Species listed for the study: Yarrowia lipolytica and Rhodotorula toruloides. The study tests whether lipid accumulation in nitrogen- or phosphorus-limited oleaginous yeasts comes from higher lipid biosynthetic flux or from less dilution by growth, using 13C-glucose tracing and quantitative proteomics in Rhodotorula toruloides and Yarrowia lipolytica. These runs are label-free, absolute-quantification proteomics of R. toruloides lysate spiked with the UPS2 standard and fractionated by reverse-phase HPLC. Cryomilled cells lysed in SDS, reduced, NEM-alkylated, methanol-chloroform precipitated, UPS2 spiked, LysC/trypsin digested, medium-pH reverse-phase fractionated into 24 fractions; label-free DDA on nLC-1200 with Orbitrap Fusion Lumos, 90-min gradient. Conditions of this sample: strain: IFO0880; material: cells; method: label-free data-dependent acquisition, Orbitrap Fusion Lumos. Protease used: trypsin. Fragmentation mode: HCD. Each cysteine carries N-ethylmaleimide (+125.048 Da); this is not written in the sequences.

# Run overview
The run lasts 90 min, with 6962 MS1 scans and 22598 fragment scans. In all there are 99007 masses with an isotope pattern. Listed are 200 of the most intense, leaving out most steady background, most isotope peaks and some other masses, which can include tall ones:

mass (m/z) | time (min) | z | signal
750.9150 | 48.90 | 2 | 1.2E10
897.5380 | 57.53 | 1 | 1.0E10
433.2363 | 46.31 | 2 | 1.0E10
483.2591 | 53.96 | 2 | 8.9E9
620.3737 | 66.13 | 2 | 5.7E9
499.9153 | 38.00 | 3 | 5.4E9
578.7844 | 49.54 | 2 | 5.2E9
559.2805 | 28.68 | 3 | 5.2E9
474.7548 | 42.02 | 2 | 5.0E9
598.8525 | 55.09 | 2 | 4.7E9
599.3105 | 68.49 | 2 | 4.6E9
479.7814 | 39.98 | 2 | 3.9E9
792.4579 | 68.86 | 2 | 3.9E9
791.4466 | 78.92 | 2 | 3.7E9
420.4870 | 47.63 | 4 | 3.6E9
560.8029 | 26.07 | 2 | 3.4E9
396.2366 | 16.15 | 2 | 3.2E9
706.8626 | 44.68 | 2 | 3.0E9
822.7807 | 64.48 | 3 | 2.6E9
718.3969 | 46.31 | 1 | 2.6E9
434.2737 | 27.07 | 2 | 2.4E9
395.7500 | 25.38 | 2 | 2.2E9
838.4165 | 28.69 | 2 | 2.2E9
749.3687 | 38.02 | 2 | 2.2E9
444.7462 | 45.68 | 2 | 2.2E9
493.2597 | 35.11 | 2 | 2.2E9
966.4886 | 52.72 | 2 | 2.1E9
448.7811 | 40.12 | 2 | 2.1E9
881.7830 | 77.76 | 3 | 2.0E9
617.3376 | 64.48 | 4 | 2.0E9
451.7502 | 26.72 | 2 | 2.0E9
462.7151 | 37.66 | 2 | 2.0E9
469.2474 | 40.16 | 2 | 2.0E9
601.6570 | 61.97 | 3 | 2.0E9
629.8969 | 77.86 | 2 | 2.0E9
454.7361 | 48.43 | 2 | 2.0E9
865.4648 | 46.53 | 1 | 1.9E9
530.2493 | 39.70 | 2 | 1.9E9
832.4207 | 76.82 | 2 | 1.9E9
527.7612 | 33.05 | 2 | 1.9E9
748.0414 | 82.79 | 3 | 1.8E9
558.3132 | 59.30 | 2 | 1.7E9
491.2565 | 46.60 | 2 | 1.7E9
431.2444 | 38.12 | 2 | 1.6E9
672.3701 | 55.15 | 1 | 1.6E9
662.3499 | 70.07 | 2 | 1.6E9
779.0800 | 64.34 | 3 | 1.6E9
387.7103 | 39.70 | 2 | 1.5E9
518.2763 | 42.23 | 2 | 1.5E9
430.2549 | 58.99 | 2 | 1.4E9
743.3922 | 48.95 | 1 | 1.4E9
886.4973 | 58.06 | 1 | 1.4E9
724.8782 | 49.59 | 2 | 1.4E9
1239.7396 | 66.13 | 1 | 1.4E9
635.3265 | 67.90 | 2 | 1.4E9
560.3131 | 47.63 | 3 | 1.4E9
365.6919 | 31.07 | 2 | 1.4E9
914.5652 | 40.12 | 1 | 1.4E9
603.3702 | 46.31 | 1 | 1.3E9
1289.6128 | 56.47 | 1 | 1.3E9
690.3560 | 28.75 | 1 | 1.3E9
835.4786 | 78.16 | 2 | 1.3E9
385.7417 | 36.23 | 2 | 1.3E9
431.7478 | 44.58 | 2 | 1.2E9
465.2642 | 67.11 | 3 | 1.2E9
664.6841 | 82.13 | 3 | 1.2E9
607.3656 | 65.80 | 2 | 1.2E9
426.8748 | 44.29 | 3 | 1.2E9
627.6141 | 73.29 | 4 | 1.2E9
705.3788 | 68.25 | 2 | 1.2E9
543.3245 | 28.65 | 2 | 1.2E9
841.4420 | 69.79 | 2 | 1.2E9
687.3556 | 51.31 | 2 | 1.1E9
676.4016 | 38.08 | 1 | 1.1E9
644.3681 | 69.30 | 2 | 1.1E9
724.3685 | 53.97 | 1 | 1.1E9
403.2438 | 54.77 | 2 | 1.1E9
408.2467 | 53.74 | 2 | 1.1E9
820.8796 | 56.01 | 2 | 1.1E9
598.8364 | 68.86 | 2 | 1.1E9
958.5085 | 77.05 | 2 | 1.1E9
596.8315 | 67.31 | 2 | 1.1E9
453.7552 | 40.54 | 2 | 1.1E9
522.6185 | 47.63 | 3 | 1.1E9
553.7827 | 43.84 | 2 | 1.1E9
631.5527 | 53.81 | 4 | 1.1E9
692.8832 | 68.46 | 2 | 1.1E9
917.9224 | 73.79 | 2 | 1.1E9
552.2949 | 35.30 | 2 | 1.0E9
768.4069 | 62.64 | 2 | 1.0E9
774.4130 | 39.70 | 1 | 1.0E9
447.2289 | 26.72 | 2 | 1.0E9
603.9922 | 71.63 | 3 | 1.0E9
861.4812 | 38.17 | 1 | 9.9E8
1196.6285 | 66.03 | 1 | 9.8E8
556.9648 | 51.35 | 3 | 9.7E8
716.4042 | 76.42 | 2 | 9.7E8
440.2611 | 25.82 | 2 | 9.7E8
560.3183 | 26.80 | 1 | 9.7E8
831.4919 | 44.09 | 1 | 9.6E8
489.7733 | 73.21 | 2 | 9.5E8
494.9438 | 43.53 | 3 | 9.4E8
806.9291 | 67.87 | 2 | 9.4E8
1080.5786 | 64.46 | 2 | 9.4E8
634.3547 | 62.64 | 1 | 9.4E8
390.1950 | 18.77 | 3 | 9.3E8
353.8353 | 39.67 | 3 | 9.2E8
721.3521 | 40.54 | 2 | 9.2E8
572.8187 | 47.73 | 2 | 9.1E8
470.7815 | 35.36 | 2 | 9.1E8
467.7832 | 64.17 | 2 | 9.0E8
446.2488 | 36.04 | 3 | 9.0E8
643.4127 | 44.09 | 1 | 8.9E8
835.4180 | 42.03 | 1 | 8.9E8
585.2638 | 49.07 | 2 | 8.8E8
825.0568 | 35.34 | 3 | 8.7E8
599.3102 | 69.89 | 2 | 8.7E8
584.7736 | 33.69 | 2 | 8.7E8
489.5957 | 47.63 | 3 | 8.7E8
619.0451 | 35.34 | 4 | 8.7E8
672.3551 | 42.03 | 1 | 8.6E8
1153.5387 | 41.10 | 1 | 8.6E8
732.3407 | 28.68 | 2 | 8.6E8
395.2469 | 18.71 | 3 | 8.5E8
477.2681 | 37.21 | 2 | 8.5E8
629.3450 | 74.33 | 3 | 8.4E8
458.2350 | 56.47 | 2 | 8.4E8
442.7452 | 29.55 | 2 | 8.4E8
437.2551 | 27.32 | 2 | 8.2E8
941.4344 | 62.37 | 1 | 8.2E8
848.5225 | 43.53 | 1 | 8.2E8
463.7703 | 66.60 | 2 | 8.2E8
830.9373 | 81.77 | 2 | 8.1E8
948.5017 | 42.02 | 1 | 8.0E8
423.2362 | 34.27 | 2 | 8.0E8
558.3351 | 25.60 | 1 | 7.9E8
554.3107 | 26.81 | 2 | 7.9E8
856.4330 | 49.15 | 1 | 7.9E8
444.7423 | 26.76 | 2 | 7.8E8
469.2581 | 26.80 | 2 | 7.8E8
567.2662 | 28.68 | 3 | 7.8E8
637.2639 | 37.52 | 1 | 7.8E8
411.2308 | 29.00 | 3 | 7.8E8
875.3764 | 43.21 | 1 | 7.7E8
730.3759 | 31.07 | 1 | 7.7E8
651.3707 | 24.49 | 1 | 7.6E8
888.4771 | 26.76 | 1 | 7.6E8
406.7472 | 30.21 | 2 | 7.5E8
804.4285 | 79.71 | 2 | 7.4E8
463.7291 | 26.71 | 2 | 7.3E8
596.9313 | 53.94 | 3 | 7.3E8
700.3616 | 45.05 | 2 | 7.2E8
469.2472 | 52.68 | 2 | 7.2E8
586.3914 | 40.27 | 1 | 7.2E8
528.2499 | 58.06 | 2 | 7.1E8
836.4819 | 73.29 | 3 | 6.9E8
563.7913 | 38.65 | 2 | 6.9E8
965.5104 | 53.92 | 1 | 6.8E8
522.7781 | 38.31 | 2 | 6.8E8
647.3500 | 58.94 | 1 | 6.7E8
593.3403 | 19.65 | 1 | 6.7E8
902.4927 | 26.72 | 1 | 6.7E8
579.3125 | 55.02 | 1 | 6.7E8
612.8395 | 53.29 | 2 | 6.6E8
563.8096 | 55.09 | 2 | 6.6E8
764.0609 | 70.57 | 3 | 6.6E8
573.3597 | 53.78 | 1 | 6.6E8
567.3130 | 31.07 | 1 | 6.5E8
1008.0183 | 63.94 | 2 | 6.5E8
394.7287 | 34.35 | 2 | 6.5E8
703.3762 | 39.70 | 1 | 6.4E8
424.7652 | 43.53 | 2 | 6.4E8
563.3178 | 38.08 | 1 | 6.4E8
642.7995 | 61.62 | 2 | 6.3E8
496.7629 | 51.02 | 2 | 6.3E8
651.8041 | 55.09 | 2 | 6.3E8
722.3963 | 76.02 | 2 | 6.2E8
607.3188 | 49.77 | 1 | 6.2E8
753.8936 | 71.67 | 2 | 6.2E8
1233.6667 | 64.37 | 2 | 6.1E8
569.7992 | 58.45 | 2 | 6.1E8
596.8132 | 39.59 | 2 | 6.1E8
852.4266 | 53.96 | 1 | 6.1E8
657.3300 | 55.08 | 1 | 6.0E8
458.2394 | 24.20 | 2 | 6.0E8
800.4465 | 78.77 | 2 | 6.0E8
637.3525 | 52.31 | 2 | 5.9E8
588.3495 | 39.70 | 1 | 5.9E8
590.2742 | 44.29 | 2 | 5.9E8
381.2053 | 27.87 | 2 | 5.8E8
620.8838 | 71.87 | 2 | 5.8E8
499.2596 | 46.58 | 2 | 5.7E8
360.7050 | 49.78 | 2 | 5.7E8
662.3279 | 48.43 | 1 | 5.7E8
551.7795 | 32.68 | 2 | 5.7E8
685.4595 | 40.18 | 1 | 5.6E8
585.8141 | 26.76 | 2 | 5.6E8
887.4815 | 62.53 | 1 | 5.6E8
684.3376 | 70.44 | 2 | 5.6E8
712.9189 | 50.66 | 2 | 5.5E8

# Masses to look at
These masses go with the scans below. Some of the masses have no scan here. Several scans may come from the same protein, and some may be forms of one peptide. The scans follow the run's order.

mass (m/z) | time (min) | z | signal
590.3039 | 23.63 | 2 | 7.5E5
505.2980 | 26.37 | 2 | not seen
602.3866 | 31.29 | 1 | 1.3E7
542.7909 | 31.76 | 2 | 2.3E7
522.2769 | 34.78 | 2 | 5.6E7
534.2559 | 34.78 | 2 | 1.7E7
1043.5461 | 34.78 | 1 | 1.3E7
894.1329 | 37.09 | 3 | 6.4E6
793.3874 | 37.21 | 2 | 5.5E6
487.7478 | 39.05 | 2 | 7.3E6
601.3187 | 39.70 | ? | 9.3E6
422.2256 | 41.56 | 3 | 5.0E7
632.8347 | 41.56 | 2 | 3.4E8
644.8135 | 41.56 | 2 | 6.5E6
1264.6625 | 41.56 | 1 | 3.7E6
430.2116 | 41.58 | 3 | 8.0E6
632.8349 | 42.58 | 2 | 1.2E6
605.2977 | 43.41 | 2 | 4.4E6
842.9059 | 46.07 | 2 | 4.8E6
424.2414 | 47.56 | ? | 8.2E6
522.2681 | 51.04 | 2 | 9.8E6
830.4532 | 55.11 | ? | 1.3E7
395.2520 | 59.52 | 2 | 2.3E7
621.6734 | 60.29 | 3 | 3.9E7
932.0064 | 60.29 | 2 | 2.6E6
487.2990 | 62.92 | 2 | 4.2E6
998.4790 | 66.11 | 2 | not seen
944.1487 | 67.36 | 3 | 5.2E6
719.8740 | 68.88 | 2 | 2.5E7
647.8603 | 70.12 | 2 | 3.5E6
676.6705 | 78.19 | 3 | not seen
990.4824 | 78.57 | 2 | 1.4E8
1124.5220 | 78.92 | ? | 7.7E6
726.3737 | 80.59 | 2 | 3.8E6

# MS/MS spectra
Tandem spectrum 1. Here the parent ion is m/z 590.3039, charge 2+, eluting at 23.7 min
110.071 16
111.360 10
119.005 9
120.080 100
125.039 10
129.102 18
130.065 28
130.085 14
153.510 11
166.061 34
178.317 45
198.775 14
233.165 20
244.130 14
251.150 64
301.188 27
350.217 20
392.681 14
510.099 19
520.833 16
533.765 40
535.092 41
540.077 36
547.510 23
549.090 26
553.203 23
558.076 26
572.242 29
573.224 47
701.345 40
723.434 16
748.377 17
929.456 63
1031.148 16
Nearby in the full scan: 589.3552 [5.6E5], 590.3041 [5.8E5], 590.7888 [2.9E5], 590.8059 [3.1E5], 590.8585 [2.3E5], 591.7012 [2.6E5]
First choice: IHVEPTDSPGK (confidence 0.85)
Protein: ASTRA-associated protein 1 (FGENESH: predicted gene_3.59, A0A0K3CAS3)
Peaks accounted for: 251.150 is b2; 929.456 is y9; 701.345 is y7; 533.765 is y10(2+); 301.188 is y3; 350.217 is b3; 129.102 is y1-H2O; 110.071 is H immonium; 130.085 is y1-NH3

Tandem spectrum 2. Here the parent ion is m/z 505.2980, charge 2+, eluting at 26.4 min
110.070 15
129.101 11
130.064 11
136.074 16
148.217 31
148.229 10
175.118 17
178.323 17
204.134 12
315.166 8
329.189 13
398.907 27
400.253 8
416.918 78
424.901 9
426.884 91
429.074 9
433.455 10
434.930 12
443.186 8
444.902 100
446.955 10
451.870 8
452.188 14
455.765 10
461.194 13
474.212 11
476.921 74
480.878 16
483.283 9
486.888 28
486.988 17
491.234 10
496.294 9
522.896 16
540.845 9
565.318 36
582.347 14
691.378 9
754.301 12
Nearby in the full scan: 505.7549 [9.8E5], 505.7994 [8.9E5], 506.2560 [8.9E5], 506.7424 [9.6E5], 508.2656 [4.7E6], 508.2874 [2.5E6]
First choice: VGTGIPRPGR (confidence 0.80)
Protein: RPA43 OB domain-containing protein (AAT19DRAFT_11725, A0A2S9ZWE4), if the peptide is right
Peaks accounted for: 565.318 is y5-NH3; 175.118 is y1; 582.347 is y5; 329.189 is y3; 129.101 is a2; 455.765 is y9(2+); 496.294 is parent-H2O(2+); 315.166 is b4

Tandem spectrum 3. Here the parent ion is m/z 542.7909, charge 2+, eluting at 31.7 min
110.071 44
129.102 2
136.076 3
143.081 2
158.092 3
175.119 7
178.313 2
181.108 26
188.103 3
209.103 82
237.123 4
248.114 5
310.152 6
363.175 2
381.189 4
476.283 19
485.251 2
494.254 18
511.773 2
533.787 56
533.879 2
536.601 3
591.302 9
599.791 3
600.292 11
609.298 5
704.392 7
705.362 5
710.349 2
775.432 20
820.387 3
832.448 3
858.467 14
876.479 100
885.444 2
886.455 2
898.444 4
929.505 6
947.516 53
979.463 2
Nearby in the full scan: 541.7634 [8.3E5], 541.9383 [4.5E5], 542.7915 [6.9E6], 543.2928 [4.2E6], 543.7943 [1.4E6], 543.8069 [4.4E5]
First choice: HATALDTLSR (confidence 0.99)
Protein: Origin recognition complex subunit 1 (FGENESH: predicted gene_7.104, A0A0K3CFZ7)
Peaks accounted for: 876.479 is y8; 209.103 is b2; 533.787 is parent-H2O(2+); 947.516 is y9; 110.071 is H immonium; 181.108 is a2; 775.432 is y7; 476.283 is y4; 858.467 is y8-H2O; 704.392 is y6; 175.119 is y1; 929.505 is y9-H2O; 310.152 is b3; 609.298 is b6; 381.189 is b4; 158.092 is y1-NH3; 710.349 is b7; 363.175 is b4-H2O

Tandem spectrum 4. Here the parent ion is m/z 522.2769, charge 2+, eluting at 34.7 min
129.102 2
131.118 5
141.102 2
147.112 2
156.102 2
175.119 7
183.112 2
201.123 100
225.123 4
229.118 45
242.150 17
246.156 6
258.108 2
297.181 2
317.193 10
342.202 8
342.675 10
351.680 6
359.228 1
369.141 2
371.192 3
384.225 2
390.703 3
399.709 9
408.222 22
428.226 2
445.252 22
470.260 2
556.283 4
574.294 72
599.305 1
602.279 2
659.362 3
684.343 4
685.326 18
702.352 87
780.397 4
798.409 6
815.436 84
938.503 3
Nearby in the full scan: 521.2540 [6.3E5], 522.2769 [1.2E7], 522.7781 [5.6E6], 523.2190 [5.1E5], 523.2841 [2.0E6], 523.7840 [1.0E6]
First choice: DILQEQAAR (confidence 0.99)
Protein: Prefoldin (FGENESH: predicted gene_1.473, A0A0K3C7F7)
Peaks accounted for: 201.123 is a2; 702.352 is y6; 815.436 is y7; 574.294 is y5; 229.118 is b2; 408.222 is y7(2+); 445.252 is y4; 685.326 is y6-NH3; 242.150 is int LQ; 317.193 is y3; 342.675 is y6-H2O(2+); 399.709 is y7-NH3(2+); 342.202 is b3; 175.119 is y1; 246.156 is y2; 351.680 is y6(2+); 684.343 is y6-H2O; 556.283 is y5-H2O; 371.192 is int LQE; 258.108 is int QE; 428.226 is y4-NH3; 470.260 is b4; 599.305 is b5

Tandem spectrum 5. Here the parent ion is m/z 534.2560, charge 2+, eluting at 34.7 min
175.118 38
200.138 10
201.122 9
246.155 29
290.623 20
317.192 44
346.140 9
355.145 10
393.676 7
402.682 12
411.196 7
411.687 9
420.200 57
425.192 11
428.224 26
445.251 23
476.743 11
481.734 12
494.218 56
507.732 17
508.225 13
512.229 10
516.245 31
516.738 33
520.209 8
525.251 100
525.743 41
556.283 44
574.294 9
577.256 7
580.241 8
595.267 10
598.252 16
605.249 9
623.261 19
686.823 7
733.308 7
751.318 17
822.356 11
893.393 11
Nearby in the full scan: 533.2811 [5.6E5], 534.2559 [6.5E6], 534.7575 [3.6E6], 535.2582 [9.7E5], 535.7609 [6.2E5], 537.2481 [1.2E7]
Against scan 4, this peptide measures about 23.96 Da heavier. Shared peaks include that scan's y1, y2, y3 and y4. Moved by the same mass, divided by the ion's charge: scan 4's b5 to 623.261, y5 to 598.252, y7(2+) to 420.200.
First choice: DILQEQAAR, carrying an aluminium ion in place of three protons (+23.958 Da) at an undetermined site (confidence 0.90)
Protein: Prefoldin (FGENESH: predicted gene_1.473, A0A0K3C7F7)
Peaks accounted for: 525.251 is parent-H2O(2+); 420.200 is y7(2+); 317.192 is y3; 525.743 is parent-NH3(2+); 175.118 is y1; 246.155 is y2; 428.224 is y4-NH3; 445.251 is y4; 290.623 is y5-H2O(2+); 623.261 is b5; 751.318 is b6; 598.252 is y5; 476.743 is y8(2+); 893.393 is b8; 822.356 is b7; 595.267 is a5; 355.145 is y6-NH3(2+); 605.249 is b5-H2O; 411.687 is y7-NH3(2+); 201.122 is a2; 580.241 is y5-H2O; 411.196 is y7-H2O(2+); 733.308 is b6-H2O

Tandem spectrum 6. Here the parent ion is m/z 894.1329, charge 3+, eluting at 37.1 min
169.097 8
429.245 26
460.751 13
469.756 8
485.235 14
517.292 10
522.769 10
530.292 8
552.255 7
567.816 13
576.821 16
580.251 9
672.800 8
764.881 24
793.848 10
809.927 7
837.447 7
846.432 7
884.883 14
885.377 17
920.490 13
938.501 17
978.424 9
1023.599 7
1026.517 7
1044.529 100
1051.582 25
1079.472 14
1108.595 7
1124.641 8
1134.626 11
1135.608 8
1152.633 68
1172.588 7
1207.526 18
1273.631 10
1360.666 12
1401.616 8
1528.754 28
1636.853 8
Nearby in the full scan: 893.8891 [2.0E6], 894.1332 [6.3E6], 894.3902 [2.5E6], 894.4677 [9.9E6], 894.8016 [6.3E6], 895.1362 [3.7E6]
First choice: QPRPVSTATITPASTQPTSTQTPANK (confidence 0.90)
Protein: Uncharacterized protein (AAT19DRAFT_16842, A0A2T0A4H2)
Peaks accounted for: 1044.529 is y10; 1152.633 is b11; 1528.754 is y15; 429.245 is y4; 1051.582 is b10; 764.881 is y15(2+); 938.501 is b9; 576.821 is b11(2+); 485.235 is int PASTQ; 920.490 is b9-H2O; 567.816 is b11-H2O(2+); 460.751 is b9-H2O(2+); 1360.666 is y13; 1134.626 is b11-H2O; 517.292 is b10-H2O(2+); 522.769 is y10(2+); 1273.631 is y12; 1636.853 is b16; 469.756 is b9(2+); 169.097 is int PA; 530.292 is y5; 1135.608 is b11-NH3; 1124.641 is a11; 837.447 is b8; 1172.588 is y11; 809.927 is b16-H2O(2+); 1026.517 is y10-H2O; 846.432 is y8

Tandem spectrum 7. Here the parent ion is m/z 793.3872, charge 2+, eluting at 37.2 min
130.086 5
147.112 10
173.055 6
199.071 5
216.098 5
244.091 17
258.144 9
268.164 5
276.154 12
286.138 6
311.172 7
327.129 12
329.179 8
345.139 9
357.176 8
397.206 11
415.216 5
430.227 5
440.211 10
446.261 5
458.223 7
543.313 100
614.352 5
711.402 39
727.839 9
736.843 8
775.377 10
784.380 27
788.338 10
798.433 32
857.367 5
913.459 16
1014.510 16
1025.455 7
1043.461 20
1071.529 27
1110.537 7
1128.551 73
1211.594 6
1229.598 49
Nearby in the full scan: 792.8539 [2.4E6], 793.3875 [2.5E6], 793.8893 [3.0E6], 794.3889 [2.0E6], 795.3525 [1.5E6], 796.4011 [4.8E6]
First choice: LN[+0.9840]GATGGTDSPAPGLEK (confidence 0.98)
Protein: 5'-3' exoribonuclease 1 (AAT19DRAFT_8917, A0A2T0AIM4)
Peaks accounted for: 543.313 is y5; 1128.551 is y12; 1229.598 is y13; 711.402 is y7; 798.433 is y8; 1071.529 is y11; 784.380 is parent-H2O(2+); 1043.461 is b12; 244.091 is int N[+0.9840]GA; 913.459 is y9; 1014.510 is y10; 276.154 is y2; 397.206 is int PGLE; 788.338 is b9; 147.112 is y1; 440.211 is b5-H2O; 345.139 is int N[+0.9840]GAT; 727.839 is y16-H2O(2+); 258.144 is a3; 736.843 is y16(2+); 357.176 is b4; 329.179 is a4; 1025.455 is b12-H2O; 458.223 is b5; 1110.537 is y12-H2O; 1211.594 is y13-H2O; 173.055 is int N[+0.9840]G; 286.138 is b3; 430.227 is a5; 130.086 is y1-NH3; 446.261 is y4; 857.367 is b10-H2O; 216.098 is int TGG; 614.352 is y6; 268.164 is int PGL

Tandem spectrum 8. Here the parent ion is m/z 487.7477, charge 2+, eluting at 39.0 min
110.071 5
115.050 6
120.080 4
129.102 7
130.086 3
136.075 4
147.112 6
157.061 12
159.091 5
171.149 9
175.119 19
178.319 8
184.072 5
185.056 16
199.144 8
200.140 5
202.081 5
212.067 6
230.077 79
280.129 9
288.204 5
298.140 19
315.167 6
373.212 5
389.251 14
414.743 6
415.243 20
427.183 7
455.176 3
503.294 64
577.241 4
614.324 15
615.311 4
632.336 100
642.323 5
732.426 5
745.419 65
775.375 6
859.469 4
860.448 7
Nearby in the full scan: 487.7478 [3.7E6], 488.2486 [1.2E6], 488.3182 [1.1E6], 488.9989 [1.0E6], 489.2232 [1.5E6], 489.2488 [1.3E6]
First choice: NN[+0.9840]IENTLR (confidence 0.75); N[+0.9840]NIENTLR (confidence 0.25)
Protein: Prefoldin (FGENESH: predicted gene_1.473, A0A0K3C7F7)
Fragments explained for the first candidate: 632.336 is y5; 230.077 is b2; 745.419 is y6; 503.294 is y4; 175.119 is y1; 614.324 is y5-H2O; 389.251 is y3; 860.448 is y7; 212.067 is b2-H2O; 315.167 is a3; 202.081 is a2; 288.204 is y2; 373.212 is y6(2+); 615.311 is y5-NH3; 455.176 is b4-NH3

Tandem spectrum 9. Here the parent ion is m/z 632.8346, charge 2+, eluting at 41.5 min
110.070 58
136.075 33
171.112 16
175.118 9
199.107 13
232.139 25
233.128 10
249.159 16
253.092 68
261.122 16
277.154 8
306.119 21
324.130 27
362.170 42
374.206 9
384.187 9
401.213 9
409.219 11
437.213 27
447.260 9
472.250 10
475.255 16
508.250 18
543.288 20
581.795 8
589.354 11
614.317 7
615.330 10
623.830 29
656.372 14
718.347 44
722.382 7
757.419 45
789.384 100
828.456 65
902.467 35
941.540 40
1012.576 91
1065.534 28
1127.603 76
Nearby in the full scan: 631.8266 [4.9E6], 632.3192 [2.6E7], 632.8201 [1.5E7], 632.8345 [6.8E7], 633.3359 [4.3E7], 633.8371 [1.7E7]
First choice: HDALATLAAPER (confidence 0.99)
Protein: Importin-95 (AAT19DRAFT_10624, A0A2S9ZZB5)
Peaks accounted for: 1012.576 is y10; 1127.603 is y11; 253.092 is b2; 828.456 is y8; 110.070 is H immonium; 757.419 is y7; 941.540 is y9; 623.830 is parent-H2O(2+); 324.130 is b3; 437.213 is b4; 306.119 is b3-H2O; 543.288 is y5; 508.250 is b5; 656.372 is y6; 409.219 is a4; 472.250 is y4; 384.187 is y3-NH3; 175.118 is y1; 401.213 is y3; 722.382 is b7

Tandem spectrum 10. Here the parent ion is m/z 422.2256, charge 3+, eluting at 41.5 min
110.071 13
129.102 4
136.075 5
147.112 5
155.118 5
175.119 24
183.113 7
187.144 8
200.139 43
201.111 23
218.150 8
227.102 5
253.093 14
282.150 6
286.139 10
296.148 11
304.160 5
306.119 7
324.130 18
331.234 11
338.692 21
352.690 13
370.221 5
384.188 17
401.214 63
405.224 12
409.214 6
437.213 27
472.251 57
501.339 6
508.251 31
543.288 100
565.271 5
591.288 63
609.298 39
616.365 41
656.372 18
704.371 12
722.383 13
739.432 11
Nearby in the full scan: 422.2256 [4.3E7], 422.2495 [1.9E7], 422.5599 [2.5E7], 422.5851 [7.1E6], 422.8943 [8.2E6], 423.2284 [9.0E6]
Same neutral mass as scan 9, at another charge and at about the same time. Shared peaks include scan 9's b4, b5, b7, y1, y3, y4, y5 and y6.
First choice: HDALATLAAPER (confidence 0.99)
Protein: Importin-95 (AAT19DRAFT_10624, A0A2S9ZZB5)
Peaks accounted for: 543.288 is y5; 401.214 is y3; 591.288 is b6-H2O; 472.251 is y4; 609.298 is b6; 508.251 is b5; 437.213 is b4; 175.119 is y1; 201.111 is y3(2+); 324.130 is b3; 656.372 is y6; 384.188 is y3-NH3; 253.093 is b2; 352.690 is b7-H2O(2+); 110.071 is H immonium; 722.383 is b7; 704.371 is b7-H2O; 296.148 is b6-H2O(2+); 306.119 is b3-H2O; 304.160 is y2; 227.102 is int PE

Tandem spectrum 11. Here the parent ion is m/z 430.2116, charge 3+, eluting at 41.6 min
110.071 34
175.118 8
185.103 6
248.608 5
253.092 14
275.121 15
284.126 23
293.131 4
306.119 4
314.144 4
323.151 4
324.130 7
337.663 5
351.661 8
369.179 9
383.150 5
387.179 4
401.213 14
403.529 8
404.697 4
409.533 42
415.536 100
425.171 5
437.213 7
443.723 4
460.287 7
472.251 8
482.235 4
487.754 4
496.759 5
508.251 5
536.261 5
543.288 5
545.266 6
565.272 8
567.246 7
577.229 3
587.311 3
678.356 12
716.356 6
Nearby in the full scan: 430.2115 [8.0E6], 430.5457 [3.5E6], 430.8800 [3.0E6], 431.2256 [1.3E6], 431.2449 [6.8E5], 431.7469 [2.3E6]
Against scan 10, this peptide measures about 23.96 Da heavier. The peaks in common include that scan's b2, b3, b4, b5 and y1. Shifted by that mass: scan 10's y3 to 425.171, y5 to 567.246.
First choice: HDALATLAAPER and an aluminium ion in place of three protons (+23.958 Da), position not fixed by the fragments (confidence 0.90)
Protein: Importin-95 (AAT19DRAFT_10624, A0A2S9ZZB5)
Peaks accounted for: 110.071 is H immonium; 284.126 is y5(2+); 275.121 is y5-H2O(2+); 253.092 is b2; 472.251 is b10-H2O(2+); 175.118 is y1; 324.130 is b3; 437.213 is b4; 567.246 is y5; 508.251 is b5; 248.608 is y4(2+); 425.171 is y3; 306.119 is b3-H2O

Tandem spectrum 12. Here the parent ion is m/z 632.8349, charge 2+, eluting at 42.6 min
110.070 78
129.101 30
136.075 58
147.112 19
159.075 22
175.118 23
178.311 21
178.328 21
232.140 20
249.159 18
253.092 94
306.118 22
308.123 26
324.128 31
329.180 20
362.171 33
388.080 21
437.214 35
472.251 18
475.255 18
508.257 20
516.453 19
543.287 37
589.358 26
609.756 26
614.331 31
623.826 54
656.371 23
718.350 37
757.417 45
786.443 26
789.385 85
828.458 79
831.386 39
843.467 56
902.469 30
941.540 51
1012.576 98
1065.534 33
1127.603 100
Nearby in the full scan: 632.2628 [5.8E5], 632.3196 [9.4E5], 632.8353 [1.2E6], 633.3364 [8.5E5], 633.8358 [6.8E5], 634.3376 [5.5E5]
The same neutral mass as scan 10, at another charge. Recurring here: that scan's b2, b3, b4, y1, y4, y5 and y6.
First choice: HDALATLAAPER (confidence 0.99)
Protein: Importin-95 (AAT19DRAFT_10624, A0A2S9ZZB5)
Peaks accounted for: 1127.603 is y11; 1012.576 is y10; 253.092 is b2; 828.458 is y8; 110.070 is H immonium; 623.826 is parent-H2O(2+); 941.540 is y9; 757.417 is y7; 543.287 is y5; 437.214 is b4; 324.128 is b3; 656.371 is y6; 175.118 is y1; 306.118 is b3-H2O; 472.251 is y4

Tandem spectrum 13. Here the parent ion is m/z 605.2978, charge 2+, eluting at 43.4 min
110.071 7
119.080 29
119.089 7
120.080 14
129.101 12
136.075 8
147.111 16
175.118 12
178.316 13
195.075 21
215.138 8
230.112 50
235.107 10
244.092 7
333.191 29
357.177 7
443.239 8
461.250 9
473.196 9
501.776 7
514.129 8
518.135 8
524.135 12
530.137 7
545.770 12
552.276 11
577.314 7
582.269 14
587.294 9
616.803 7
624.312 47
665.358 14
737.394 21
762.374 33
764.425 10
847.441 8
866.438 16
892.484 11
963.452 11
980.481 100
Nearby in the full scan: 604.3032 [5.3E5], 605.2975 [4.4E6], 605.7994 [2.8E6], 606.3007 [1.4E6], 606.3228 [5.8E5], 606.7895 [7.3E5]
First choice: TQNEIYQWK (confidence 0.99)
Protein: 5'-3' exoribonuclease 1 (AAT19DRAFT_8917, A0A2T0AIM4)
Peaks accounted for: 980.481 is y7; 230.112 is b2; 624.312 is y4; 333.191 is y2; 737.394 is y5; 866.438 is y6; 147.111 is y1; 545.770 is y8-H2O(2+); 129.101 is y1-H2O; 963.452 is y7-NH3; 461.250 is y3; 473.196 is b4; 443.239 is y3-H2O; 136.075 is Y immonium; 244.092 is int NE; 357.177 is int NEI

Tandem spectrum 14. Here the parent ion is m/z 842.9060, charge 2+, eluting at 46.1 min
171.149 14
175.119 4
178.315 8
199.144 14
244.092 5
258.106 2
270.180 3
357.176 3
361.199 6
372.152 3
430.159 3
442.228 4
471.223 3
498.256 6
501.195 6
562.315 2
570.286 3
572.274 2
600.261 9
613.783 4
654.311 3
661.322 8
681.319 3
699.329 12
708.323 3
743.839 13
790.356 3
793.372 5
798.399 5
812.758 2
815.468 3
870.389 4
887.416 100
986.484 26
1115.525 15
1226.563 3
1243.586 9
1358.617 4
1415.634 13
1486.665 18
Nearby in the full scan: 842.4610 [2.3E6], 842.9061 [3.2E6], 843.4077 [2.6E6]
First choice: VVAGDQEVPEYHWR (confidence 0.99)
Protein: Uncharacterized protein (FGENESH: predicted gene_9.161, A0A0K3CGW6)
Peaks accounted for: 887.416 is y6; 986.484 is y7; 1486.665 is y12; 1115.525 is y8; 171.149 is a2; 199.144 is b2; 743.839 is y12(2+); 1415.634 is y11; 699.329 is b7; 1243.586 is y9; 661.322 is y4; 498.256 is y3; 361.199 is y2; 244.092 is int DQ; 798.399 is b8; 793.372 is y13(2+); 175.119 is y1; 1358.617 is y10; 613.783 is y9-NH3(2+); 870.389 is y6-NH3; 442.228 is b5; 372.152 is int AGDQ; 1226.563 is y9-NH3; 681.319 is b7-H2O; 790.356 is y5; 430.159 is int GDQE; 570.286 is b6; 708.323 is y11(2+); 357.176 is int QEV; 270.180 is b3; 258.106 is int QE

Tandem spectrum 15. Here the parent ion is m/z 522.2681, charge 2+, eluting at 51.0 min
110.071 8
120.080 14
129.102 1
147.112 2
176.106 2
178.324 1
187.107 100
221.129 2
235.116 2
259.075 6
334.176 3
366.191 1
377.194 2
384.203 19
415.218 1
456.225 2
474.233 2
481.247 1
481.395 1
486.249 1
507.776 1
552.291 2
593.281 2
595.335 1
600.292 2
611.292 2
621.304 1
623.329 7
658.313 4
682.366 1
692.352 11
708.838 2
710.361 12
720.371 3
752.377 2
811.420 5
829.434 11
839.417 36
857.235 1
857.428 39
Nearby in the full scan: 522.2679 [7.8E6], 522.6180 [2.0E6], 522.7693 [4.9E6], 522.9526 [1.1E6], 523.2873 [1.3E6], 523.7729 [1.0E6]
First choice: FVHPAASFPA (confidence 0.99)
Protein: RPA43 OB domain-containing protein (AAT19DRAFT_11725, A0A2S9ZWE4)
Peaks accounted for: 187.107 is y2; 857.428 is b8; 839.417 is b8-H2O; 384.203 is b3; 120.080 is F immonium; 710.361 is b7; 829.434 is a8; 692.352 is b7-H2O; 110.071 is H immonium; 623.329 is b6; 334.176 is y3; 552.291 is b5; 474.233 is y5-H2O; 377.194 is int HPAA; 366.191 is b3-H2O; 595.335 is a6; 682.366 is a7

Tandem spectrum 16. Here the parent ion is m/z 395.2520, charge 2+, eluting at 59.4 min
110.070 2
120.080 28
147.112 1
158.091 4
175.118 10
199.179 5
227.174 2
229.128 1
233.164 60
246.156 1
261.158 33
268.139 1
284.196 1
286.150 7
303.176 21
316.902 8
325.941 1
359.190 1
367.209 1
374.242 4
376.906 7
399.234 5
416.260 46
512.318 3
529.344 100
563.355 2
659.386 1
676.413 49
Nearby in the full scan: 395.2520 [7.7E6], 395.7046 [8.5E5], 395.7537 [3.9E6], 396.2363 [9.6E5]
First choice: IFILGAR (confidence 0.60); LFLIGAR (confidence 0.35)
Protein: BY PROTMAP: gi|472587604|gb|EMS25100.1| mRNA processing-related protein [Rhodosporidium toruloides NP11] gi|647398653|emb|CDR42756.1| RHTO0S07e03796g1_1 [Rhodosporidium toruloides] (FGENESH: predicted gene_7.95, A0A0K3CDQ3)
Fragments explained for the first candidate: 529.344 is y5; 233.164 is a2; 676.413 is y6; 416.260 is y4; 261.158 is b2; 120.080 is F immonium; 303.176 is y3; 175.118 is y1; 286.150 is y3-NH3; 199.179 is int IL-CO; 399.234 is y4-NH3; 158.091 is y1-NH3; 374.242 is b3; 512.318 is y5-NH3; 227.174 is int IL; 229.128 is y2-NH3; 284.196 is int ILG; 659.386 is y6-NH3; 246.156 is y2

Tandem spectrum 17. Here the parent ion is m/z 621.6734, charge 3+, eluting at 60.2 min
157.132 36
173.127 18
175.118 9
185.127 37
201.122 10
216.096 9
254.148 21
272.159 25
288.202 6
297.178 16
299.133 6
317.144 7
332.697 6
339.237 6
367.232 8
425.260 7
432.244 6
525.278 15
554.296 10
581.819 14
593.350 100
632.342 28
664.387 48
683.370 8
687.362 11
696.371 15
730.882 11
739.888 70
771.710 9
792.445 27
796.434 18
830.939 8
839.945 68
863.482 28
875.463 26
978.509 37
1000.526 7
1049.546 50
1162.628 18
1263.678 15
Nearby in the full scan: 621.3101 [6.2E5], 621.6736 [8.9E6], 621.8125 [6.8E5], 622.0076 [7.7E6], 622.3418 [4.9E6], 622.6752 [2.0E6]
First choice: LASLSQTLADAQAPAHIR (confidence 0.99)
Protein: Importin-95 (AAT19DRAFT_10624, A0A2S9ZZB5)
Peaks accounted for: 593.350 is y5; 739.888 is y14(2+); 839.945 is y16(2+); 1049.546 is y10; 664.387 is y6; 185.127 is b2; 978.509 is y9; 157.132 is a2; 863.482 is y8; 632.342 is y12(2+); 792.445 is y7; 875.463 is y17(2+); 272.159 is b3; 254.148 is b3-H2O; 173.127 is int SL-CO; 796.434 is y15(2+); 1162.628 is y11; 297.178 is y5(2+); 1263.678 is y12; 696.371 is y13(2+); 525.278 is y10(2+); 581.819 is y11(2+); 687.362 is y13-H2O(2+); 730.882 is y14-H2O(2+); 201.122 is int SL; 175.118 is y1; 216.096 is int SQ; 830.939 is y16-H2O(2+); 367.232 is b4-H2O; 683.370 is b7-H2O; 425.260 is y3; 317.144 is int SQT; 1000.526 is b10; 432.244 is y8(2+); 332.697 is y6(2+); 299.133 is int SQT-H2O; 288.202 is y2

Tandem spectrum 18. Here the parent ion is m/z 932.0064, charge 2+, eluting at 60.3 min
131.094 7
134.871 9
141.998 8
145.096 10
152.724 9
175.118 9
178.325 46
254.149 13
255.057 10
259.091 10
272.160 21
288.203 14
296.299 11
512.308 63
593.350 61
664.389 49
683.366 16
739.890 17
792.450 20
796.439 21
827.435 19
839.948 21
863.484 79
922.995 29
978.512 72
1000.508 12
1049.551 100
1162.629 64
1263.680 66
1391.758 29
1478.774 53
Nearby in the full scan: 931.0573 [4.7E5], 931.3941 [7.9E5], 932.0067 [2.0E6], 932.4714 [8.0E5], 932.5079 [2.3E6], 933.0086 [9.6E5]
Same neutral mass as scan 17, at another charge and at about the same time. Recurring here: scan 17's y8, y9, y10, y11, y12, y14(2+), y15(2+) and y16(2+).
First choice: LASLSQTLADAQAPAHIR (confidence 0.99)
Protein: Importin-95 (AAT19DRAFT_10624, A0A2S9ZZB5)
Peaks accounted for: 1049.551 is y10; 863.484 is y8; 978.512 is y9; 1263.680 is y12; 1162.629 is y11; 593.350 is y5; 1478.774 is y14; 664.389 is y6; 922.995 is parent-H2O(2+); 796.439 is y15(2+); 272.160 is b3; 839.948 is y16(2+); 792.450 is y7; 739.890 is y14(2+); 683.366 is b7-H2O; 288.203 is y2; 254.149 is b3-H2O; 175.118 is y1

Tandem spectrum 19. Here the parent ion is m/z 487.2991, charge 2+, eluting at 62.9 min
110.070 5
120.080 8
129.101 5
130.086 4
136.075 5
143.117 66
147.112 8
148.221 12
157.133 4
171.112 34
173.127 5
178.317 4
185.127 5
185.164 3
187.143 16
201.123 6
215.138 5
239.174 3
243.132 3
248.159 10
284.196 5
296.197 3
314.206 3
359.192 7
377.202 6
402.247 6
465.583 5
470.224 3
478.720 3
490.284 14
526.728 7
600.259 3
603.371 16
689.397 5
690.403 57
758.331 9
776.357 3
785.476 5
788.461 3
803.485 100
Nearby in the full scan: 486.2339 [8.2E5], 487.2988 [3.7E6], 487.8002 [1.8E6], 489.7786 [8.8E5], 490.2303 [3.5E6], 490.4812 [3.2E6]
First choice: AVLSILETK (confidence 0.99)
Protein: BY PROTMAP: gi|472587604|gb|EMS25100.1| mRNA processing-related protein [Rhodosporidium toruloides NP11] gi|647398653|emb|CDR42756.1| RHTO0S07e03796g1_1 [Rhodosporidium toruloides] (FGENESH: predicted gene_7.95, A0A0K3CDQ3)
Peaks accounted for: 803.485 is y7; 143.117 is a2; 690.403 is y6; 171.112 is b2; 603.371 is y5; 490.284 is y4; 248.159 is y2; 147.112 is y1; 359.192 is y3-H2O; 402.247 is y7(2+); 201.123 is int LS; 377.202 is y3; 129.101 is y1-H2O; 785.476 is y7-H2O; 284.196 is b3; 215.138 is int LE-CO; 173.127 is int LS-CO; 130.086 is y1-NH3; 296.197 is int LSI-H2O; 243.132 is int LE; 314.206 is int LSI

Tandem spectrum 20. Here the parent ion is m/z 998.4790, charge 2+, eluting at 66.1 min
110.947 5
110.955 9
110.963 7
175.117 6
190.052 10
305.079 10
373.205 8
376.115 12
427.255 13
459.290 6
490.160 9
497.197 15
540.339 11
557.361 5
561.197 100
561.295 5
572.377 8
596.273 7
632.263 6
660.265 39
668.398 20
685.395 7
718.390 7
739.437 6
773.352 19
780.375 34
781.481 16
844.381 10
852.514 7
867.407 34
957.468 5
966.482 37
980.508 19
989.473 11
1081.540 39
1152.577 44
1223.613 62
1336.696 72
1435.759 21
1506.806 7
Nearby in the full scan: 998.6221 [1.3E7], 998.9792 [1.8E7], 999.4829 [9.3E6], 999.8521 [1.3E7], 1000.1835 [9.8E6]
First choice: [+42.0106]-M[+15.9949]DANAVLAATLSPNHQER (confidence 0.99)
Protein: Importin-95 (AAT19DRAFT_10624, A0A2S9ZZB5)
Peaks accounted for: 561.197 is b5; 1336.696 is y12; 1223.613 is y11; 1152.577 is y10; 1081.540 is y9; 660.265 is b6; 966.482 is parent-CH4SO(2+); 867.407 is y7; 780.375 is y6; 1435.759 is y13; 773.352 is b7; 497.197 is b5-CH4SO; 376.115 is b3; 989.473 is parent-H2O(2+); 844.381 is b8; 190.052 is b1; 305.079 is b2; 490.160 is b4; 373.205 is int ATLS; 1506.806 is y14; 718.390 is y13(2+); 175.117 is y1

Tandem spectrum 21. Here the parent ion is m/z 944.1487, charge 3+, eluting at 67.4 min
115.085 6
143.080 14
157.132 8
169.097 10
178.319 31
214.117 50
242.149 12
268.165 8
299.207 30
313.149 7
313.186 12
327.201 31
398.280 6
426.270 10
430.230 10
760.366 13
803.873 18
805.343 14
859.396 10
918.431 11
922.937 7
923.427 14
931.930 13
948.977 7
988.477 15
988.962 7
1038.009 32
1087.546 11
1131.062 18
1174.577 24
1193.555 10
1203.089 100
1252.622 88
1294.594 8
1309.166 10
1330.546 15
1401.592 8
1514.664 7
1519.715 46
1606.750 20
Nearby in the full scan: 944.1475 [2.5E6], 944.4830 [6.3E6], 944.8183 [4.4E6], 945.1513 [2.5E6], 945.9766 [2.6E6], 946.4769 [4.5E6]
First choice: AAAIVGSSVVLQQSPQTGAFLHDEYNK (confidence 0.99)
Protein: Nucleoporin Nup120/160-domain containing protein (FGENESH: predicted gene_9.395, A0A0K3CJT4)
Peaks accounted for: 1203.089 is y22(2+); 1252.622 is y23(2+); 214.117 is b3; 1519.715 is y13; 1038.009 is y18(2+); 327.201 is b4; 299.207 is a4; 1174.577 is y21(2+); 1606.750 is y14; 1131.062 is y20(2+); 803.873 is y14(2+); 988.477 is y17(2+); 923.427 is y16-NH3(2+); 143.080 is b2; 805.343 is y6; 760.366 is y13(2+); 931.930 is y16(2+); 242.149 is int LQ; 1087.546 is y19(2+); 918.431 is y7; 426.270 is b5; 1193.555 is y10; 1309.166 is y24(2+); 859.396 is y15-NH3(2+); 1294.594 is y11; 313.149 is int QSP; 922.937 is y16-H2O(2+); 115.085 is a2

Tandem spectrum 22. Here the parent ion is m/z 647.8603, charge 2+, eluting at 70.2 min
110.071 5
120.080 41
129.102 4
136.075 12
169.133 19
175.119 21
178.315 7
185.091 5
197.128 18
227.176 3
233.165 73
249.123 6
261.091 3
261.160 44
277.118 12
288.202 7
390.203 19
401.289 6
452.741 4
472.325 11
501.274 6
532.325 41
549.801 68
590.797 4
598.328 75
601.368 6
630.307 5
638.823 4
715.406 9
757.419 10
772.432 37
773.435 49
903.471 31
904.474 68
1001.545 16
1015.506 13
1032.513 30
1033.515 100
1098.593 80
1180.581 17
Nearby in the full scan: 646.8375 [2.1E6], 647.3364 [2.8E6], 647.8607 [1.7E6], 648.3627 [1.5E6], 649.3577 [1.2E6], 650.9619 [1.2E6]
First choice: VPPPFPLSVADR (confidence 0.95)
Protein: Methylated-DNA--protein-cysteine methyltransferase (FGENESH: predicted gene_8.21, A0A0K3CIK5)
Peaks accounted for: 1098.593 is y10; 598.328 is y11(2+); 549.801 is y10(2+); 120.080 is F immonium; 175.119 is y1; 169.133 is a2; 197.128 is b2; 1001.545 is y9; 757.419 is y7; 501.274 is y9(2+)
Likely interfering peptide: LFEMGNEALLR [z=2] - 261.160 is b2; 288.202 is y2; 390.203 is b3; 401.289 is y3; 472.325 is y4; 601.368 is y5; 715.406 is y6; 772.432 is y7; 903.471 is y8; 1032.513 is y9

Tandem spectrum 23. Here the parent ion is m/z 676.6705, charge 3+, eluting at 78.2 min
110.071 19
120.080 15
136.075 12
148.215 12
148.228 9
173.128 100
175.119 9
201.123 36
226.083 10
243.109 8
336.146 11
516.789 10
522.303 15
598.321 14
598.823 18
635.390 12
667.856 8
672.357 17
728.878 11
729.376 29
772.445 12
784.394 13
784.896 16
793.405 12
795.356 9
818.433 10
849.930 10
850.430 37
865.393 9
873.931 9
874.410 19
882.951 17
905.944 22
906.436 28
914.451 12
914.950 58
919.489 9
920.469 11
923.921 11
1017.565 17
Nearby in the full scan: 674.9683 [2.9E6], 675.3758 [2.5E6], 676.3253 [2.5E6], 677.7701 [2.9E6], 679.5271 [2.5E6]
First choice: SLENQNFYLM[+15.9949]HLSLFR (confidence 0.99)
Protein: 5'-3' exoribonuclease 1 (AAT19DRAFT_8917, A0A2T0AIM4)
Peaks accounted for: 173.128 is a2; 201.123 is b2; 905.944 is y14-NH3(2+); 110.071 is H immonium; 598.823 is y9(2+)+i; 784.896 is y12-NH3(2+)+i; 522.303 is y4; 120.080 is F immonium; 598.321 is y9(2+); 784.394 is y12-NH3(2+); 914.451 is y14(2+); 136.075 is Y immonium; 772.445 is y6; 635.390 is y5; 728.878 is y11(2+); 849.930 is y13(2+); 516.789 is y8(2+); 919.489 is y7; 175.119 is y1; 243.109 is int NQ

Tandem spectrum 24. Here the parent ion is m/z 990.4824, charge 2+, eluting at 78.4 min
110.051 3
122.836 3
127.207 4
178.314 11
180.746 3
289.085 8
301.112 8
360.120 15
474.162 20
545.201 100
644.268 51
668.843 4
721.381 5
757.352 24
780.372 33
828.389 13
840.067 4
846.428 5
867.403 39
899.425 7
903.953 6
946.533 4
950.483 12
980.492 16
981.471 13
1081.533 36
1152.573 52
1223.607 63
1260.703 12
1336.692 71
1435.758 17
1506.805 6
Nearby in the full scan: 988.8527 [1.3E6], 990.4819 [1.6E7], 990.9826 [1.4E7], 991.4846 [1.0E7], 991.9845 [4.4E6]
Compared with scan 20, this peptide measures about 15.99 Da lighter. Recurring here: that scan's y6, y7, y9, y10, y11, y12, y13 and y14. Moved by the same mass: scan 20's b2 to 289.085, b3 to 360.120, b4 to 474.162, b5 to 545.201, b6 to 644.268.
First choice: [+42.0106]-MDANAVLAATLSPNHQER (confidence 0.99)
Protein: Importin-95 (AAT19DRAFT_10624, A0A2S9ZZB5)
Peaks accounted for: 545.201 is b5; 1336.692 is y12; 1223.607 is y11; 1152.573 is y10; 644.268 is b6; 867.403 is y7; 1081.533 is y9; 780.372 is y6; 757.352 is b7; 474.162 is b4; 1435.758 is y13; 980.492 is y8; 360.120 is b3; 981.471 is parent-H2O(2+); 828.389 is b8; 301.112 is int DAN; 289.085 is b2; 899.425 is b9; 903.953 is y17(2+); 1506.805 is y14; 668.843 is y12(2+)

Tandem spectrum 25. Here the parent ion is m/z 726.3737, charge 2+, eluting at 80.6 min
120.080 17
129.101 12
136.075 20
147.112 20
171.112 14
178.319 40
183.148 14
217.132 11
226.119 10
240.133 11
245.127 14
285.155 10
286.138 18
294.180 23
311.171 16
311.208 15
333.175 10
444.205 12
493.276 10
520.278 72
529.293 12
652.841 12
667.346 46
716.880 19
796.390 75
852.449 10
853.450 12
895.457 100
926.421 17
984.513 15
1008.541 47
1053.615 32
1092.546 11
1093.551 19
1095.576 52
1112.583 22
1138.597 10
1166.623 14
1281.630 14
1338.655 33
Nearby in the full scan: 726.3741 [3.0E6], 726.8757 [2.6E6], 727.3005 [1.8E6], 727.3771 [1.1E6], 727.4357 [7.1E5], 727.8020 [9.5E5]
First choice: no peptide assigned

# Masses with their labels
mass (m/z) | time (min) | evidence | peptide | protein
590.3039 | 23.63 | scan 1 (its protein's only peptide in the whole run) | IHVEPTDSPGK | ASTRA-associated protein 1 (A0A0K3CAS3) (rests on one peptide)
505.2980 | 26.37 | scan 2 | VGTGIPRPGR (uncertain) | RPA43 OB domain-containing protein (A0A2S9ZWE4), if the peptide is right
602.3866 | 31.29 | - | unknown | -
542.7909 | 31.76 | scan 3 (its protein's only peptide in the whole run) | HATALDTLSR | Origin recognition complex subunit 1 (A0A0K3CFZ7) (rests on one peptide)
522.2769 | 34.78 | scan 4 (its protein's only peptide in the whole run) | DILQEQAAR | Prefoldin (A0A0K3C7F7) (rests on one peptide)
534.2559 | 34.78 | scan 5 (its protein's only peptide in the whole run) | DILQEQAAR and an aluminium ion in place of three protons (+23.958 Da), position not fixed by the fragments | Prefoldin (A0A0K3C7F7) (rests on one peptide)
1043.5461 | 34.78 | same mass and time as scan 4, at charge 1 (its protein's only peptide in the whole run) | DILQEQAAR | Prefoldin (A0A0K3C7F7) (rests on one peptide)
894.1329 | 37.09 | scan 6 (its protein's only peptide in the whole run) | QPRPVSTATITPASTQPTSTQTPANK | Uncharacterized protein (A0A2T0A4H2) (rests on one peptide)
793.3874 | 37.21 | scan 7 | LN[+0.9840]GATGGTDSPAPGLEK | 5'-3' exoribonuclease 1 (A0A2T0AIM4)
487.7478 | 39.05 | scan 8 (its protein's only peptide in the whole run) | NN[+0.9840]IENTLR (site uncertain) | Prefoldin (A0A0K3C7F7) (rests on one peptide)
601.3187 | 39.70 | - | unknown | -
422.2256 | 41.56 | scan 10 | HDALATLAAPER | Importin-95 (A0A2S9ZZB5)
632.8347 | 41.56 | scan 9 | HDALATLAAPER | Importin-95 (A0A2S9ZZB5)
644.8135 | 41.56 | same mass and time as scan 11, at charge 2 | HDALATLAAPER + an aluminium ion in place of three protons (+23.958 Da) (site open) | Importin-95 (A0A2S9ZZB5)
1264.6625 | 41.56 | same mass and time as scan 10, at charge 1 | HDALATLAAPER | Importin-95 (A0A2S9ZZB5)
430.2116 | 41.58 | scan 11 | HDALATLAAPER with an aluminium ion in place of three protons (+23.958 Da) (unlocalised) | Importin-95 (A0A2S9ZZB5)
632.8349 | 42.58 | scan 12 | HDALATLAAPER | Importin-95 (A0A2S9ZZB5)
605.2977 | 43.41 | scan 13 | TQNEIYQWK | 5'-3' exoribonuclease 1 (A0A2T0AIM4)
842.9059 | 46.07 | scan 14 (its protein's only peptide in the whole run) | VVAGDQEVPEYHWR | Uncharacterized protein (A0A0K3CGW6) (rests on one peptide)
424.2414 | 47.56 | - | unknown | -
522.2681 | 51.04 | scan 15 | FVHPAASFPA | RPA43 OB domain-containing protein (A0A2S9ZWE4)
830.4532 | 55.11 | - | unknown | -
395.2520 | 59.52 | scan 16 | IFILGAR (I or L uncertain) | BY PROTMAP: gi|472587604|gb|EMS25100.1| mRNA processing-related protein [Rhodosporidium toruloides NP11] gi|647398653|emb|CDR42756.1| RHTO0S07e03796g1_1 [Rhodosporidium toruloides] (A0A0K3CDQ3)
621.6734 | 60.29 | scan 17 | LASLSQTLADAQAPAHIR | Importin-95 (A0A2S9ZZB5)
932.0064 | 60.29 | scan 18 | LASLSQTLADAQAPAHIR | Importin-95 (A0A2S9ZZB5)
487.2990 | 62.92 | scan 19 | AVLSILETK | BY PROTMAP: gi|472587604|gb|EMS25100.1| mRNA processing-related protein [Rhodosporidium toruloides NP11] gi|647398653|emb|CDR42756.1| RHTO0S07e03796g1_1 [Rhodosporidium toruloides] (A0A0K3CDQ3)
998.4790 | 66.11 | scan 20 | [+42.0106]-M[+15.9949]DANAVLAATLSPNHQER | Importin-95 (A0A2S9ZZB5)
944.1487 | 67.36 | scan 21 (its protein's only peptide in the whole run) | AAAIVGSSVVLQQSPQTGAFLHDEYNK | Nucleoporin Nup120/160-domain containing protein (A0A0K3CJT4) (rests on one peptide)
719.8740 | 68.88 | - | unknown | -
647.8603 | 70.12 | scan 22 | VPPPFPLSVADR | Methylated-DNA--protein-cysteine methyltransferase (A0A0K3CIK5)
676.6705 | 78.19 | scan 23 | SLENQNFYLM[+15.9949]HLSLFR | 5'-3' exoribonuclease 1 (A0A2T0AIM4)
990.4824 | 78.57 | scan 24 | [+42.0106]-MDANAVLAATLSPNHQER | Importin-95 (A0A2S9ZZB5)
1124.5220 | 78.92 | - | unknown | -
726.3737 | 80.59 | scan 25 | unknown | -

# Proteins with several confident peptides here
- Scans 4, 5 and 8: 2 peptides of Prefoldin (FGENESH: predicted gene_1.473, A0A0K3C7F7). These scans cover residues 73-80 and 113-121 of its 122 residues.
- Scans 7, 13 and 23: 3 peptides of 5'-3' exoribonuclease 1 (AAT19DRAFT_8917, A0A2T0AIM4). These scans cover residues 206-221, 487-503 and 868-876 of its 1489 residues.
- Scans 9, 10, 11, 12, 17, 18, 20 and 24: 3 peptides of Importin-95 (AAT19DRAFT_10624, A0A2S9ZZB5). These scans cover residues 1-18, 37-54 and 93-104 of its 865 residues.
- Scans 16 and 19: 2 peptides of BY PROTMAP: gi|472587604|gb|EMS25100.1| mRNA processing-related protein [Rhodosporidium toruloides NP11] gi|647398653|emb|CDR42756.1| RHTO0S07e03796g1_1 [Rhodosporidium toruloides] (FGENESH: predicted gene_7.95, A0A0K3CDQ3). These scans cover residues 241-247 and 364-372 of its 453 residues.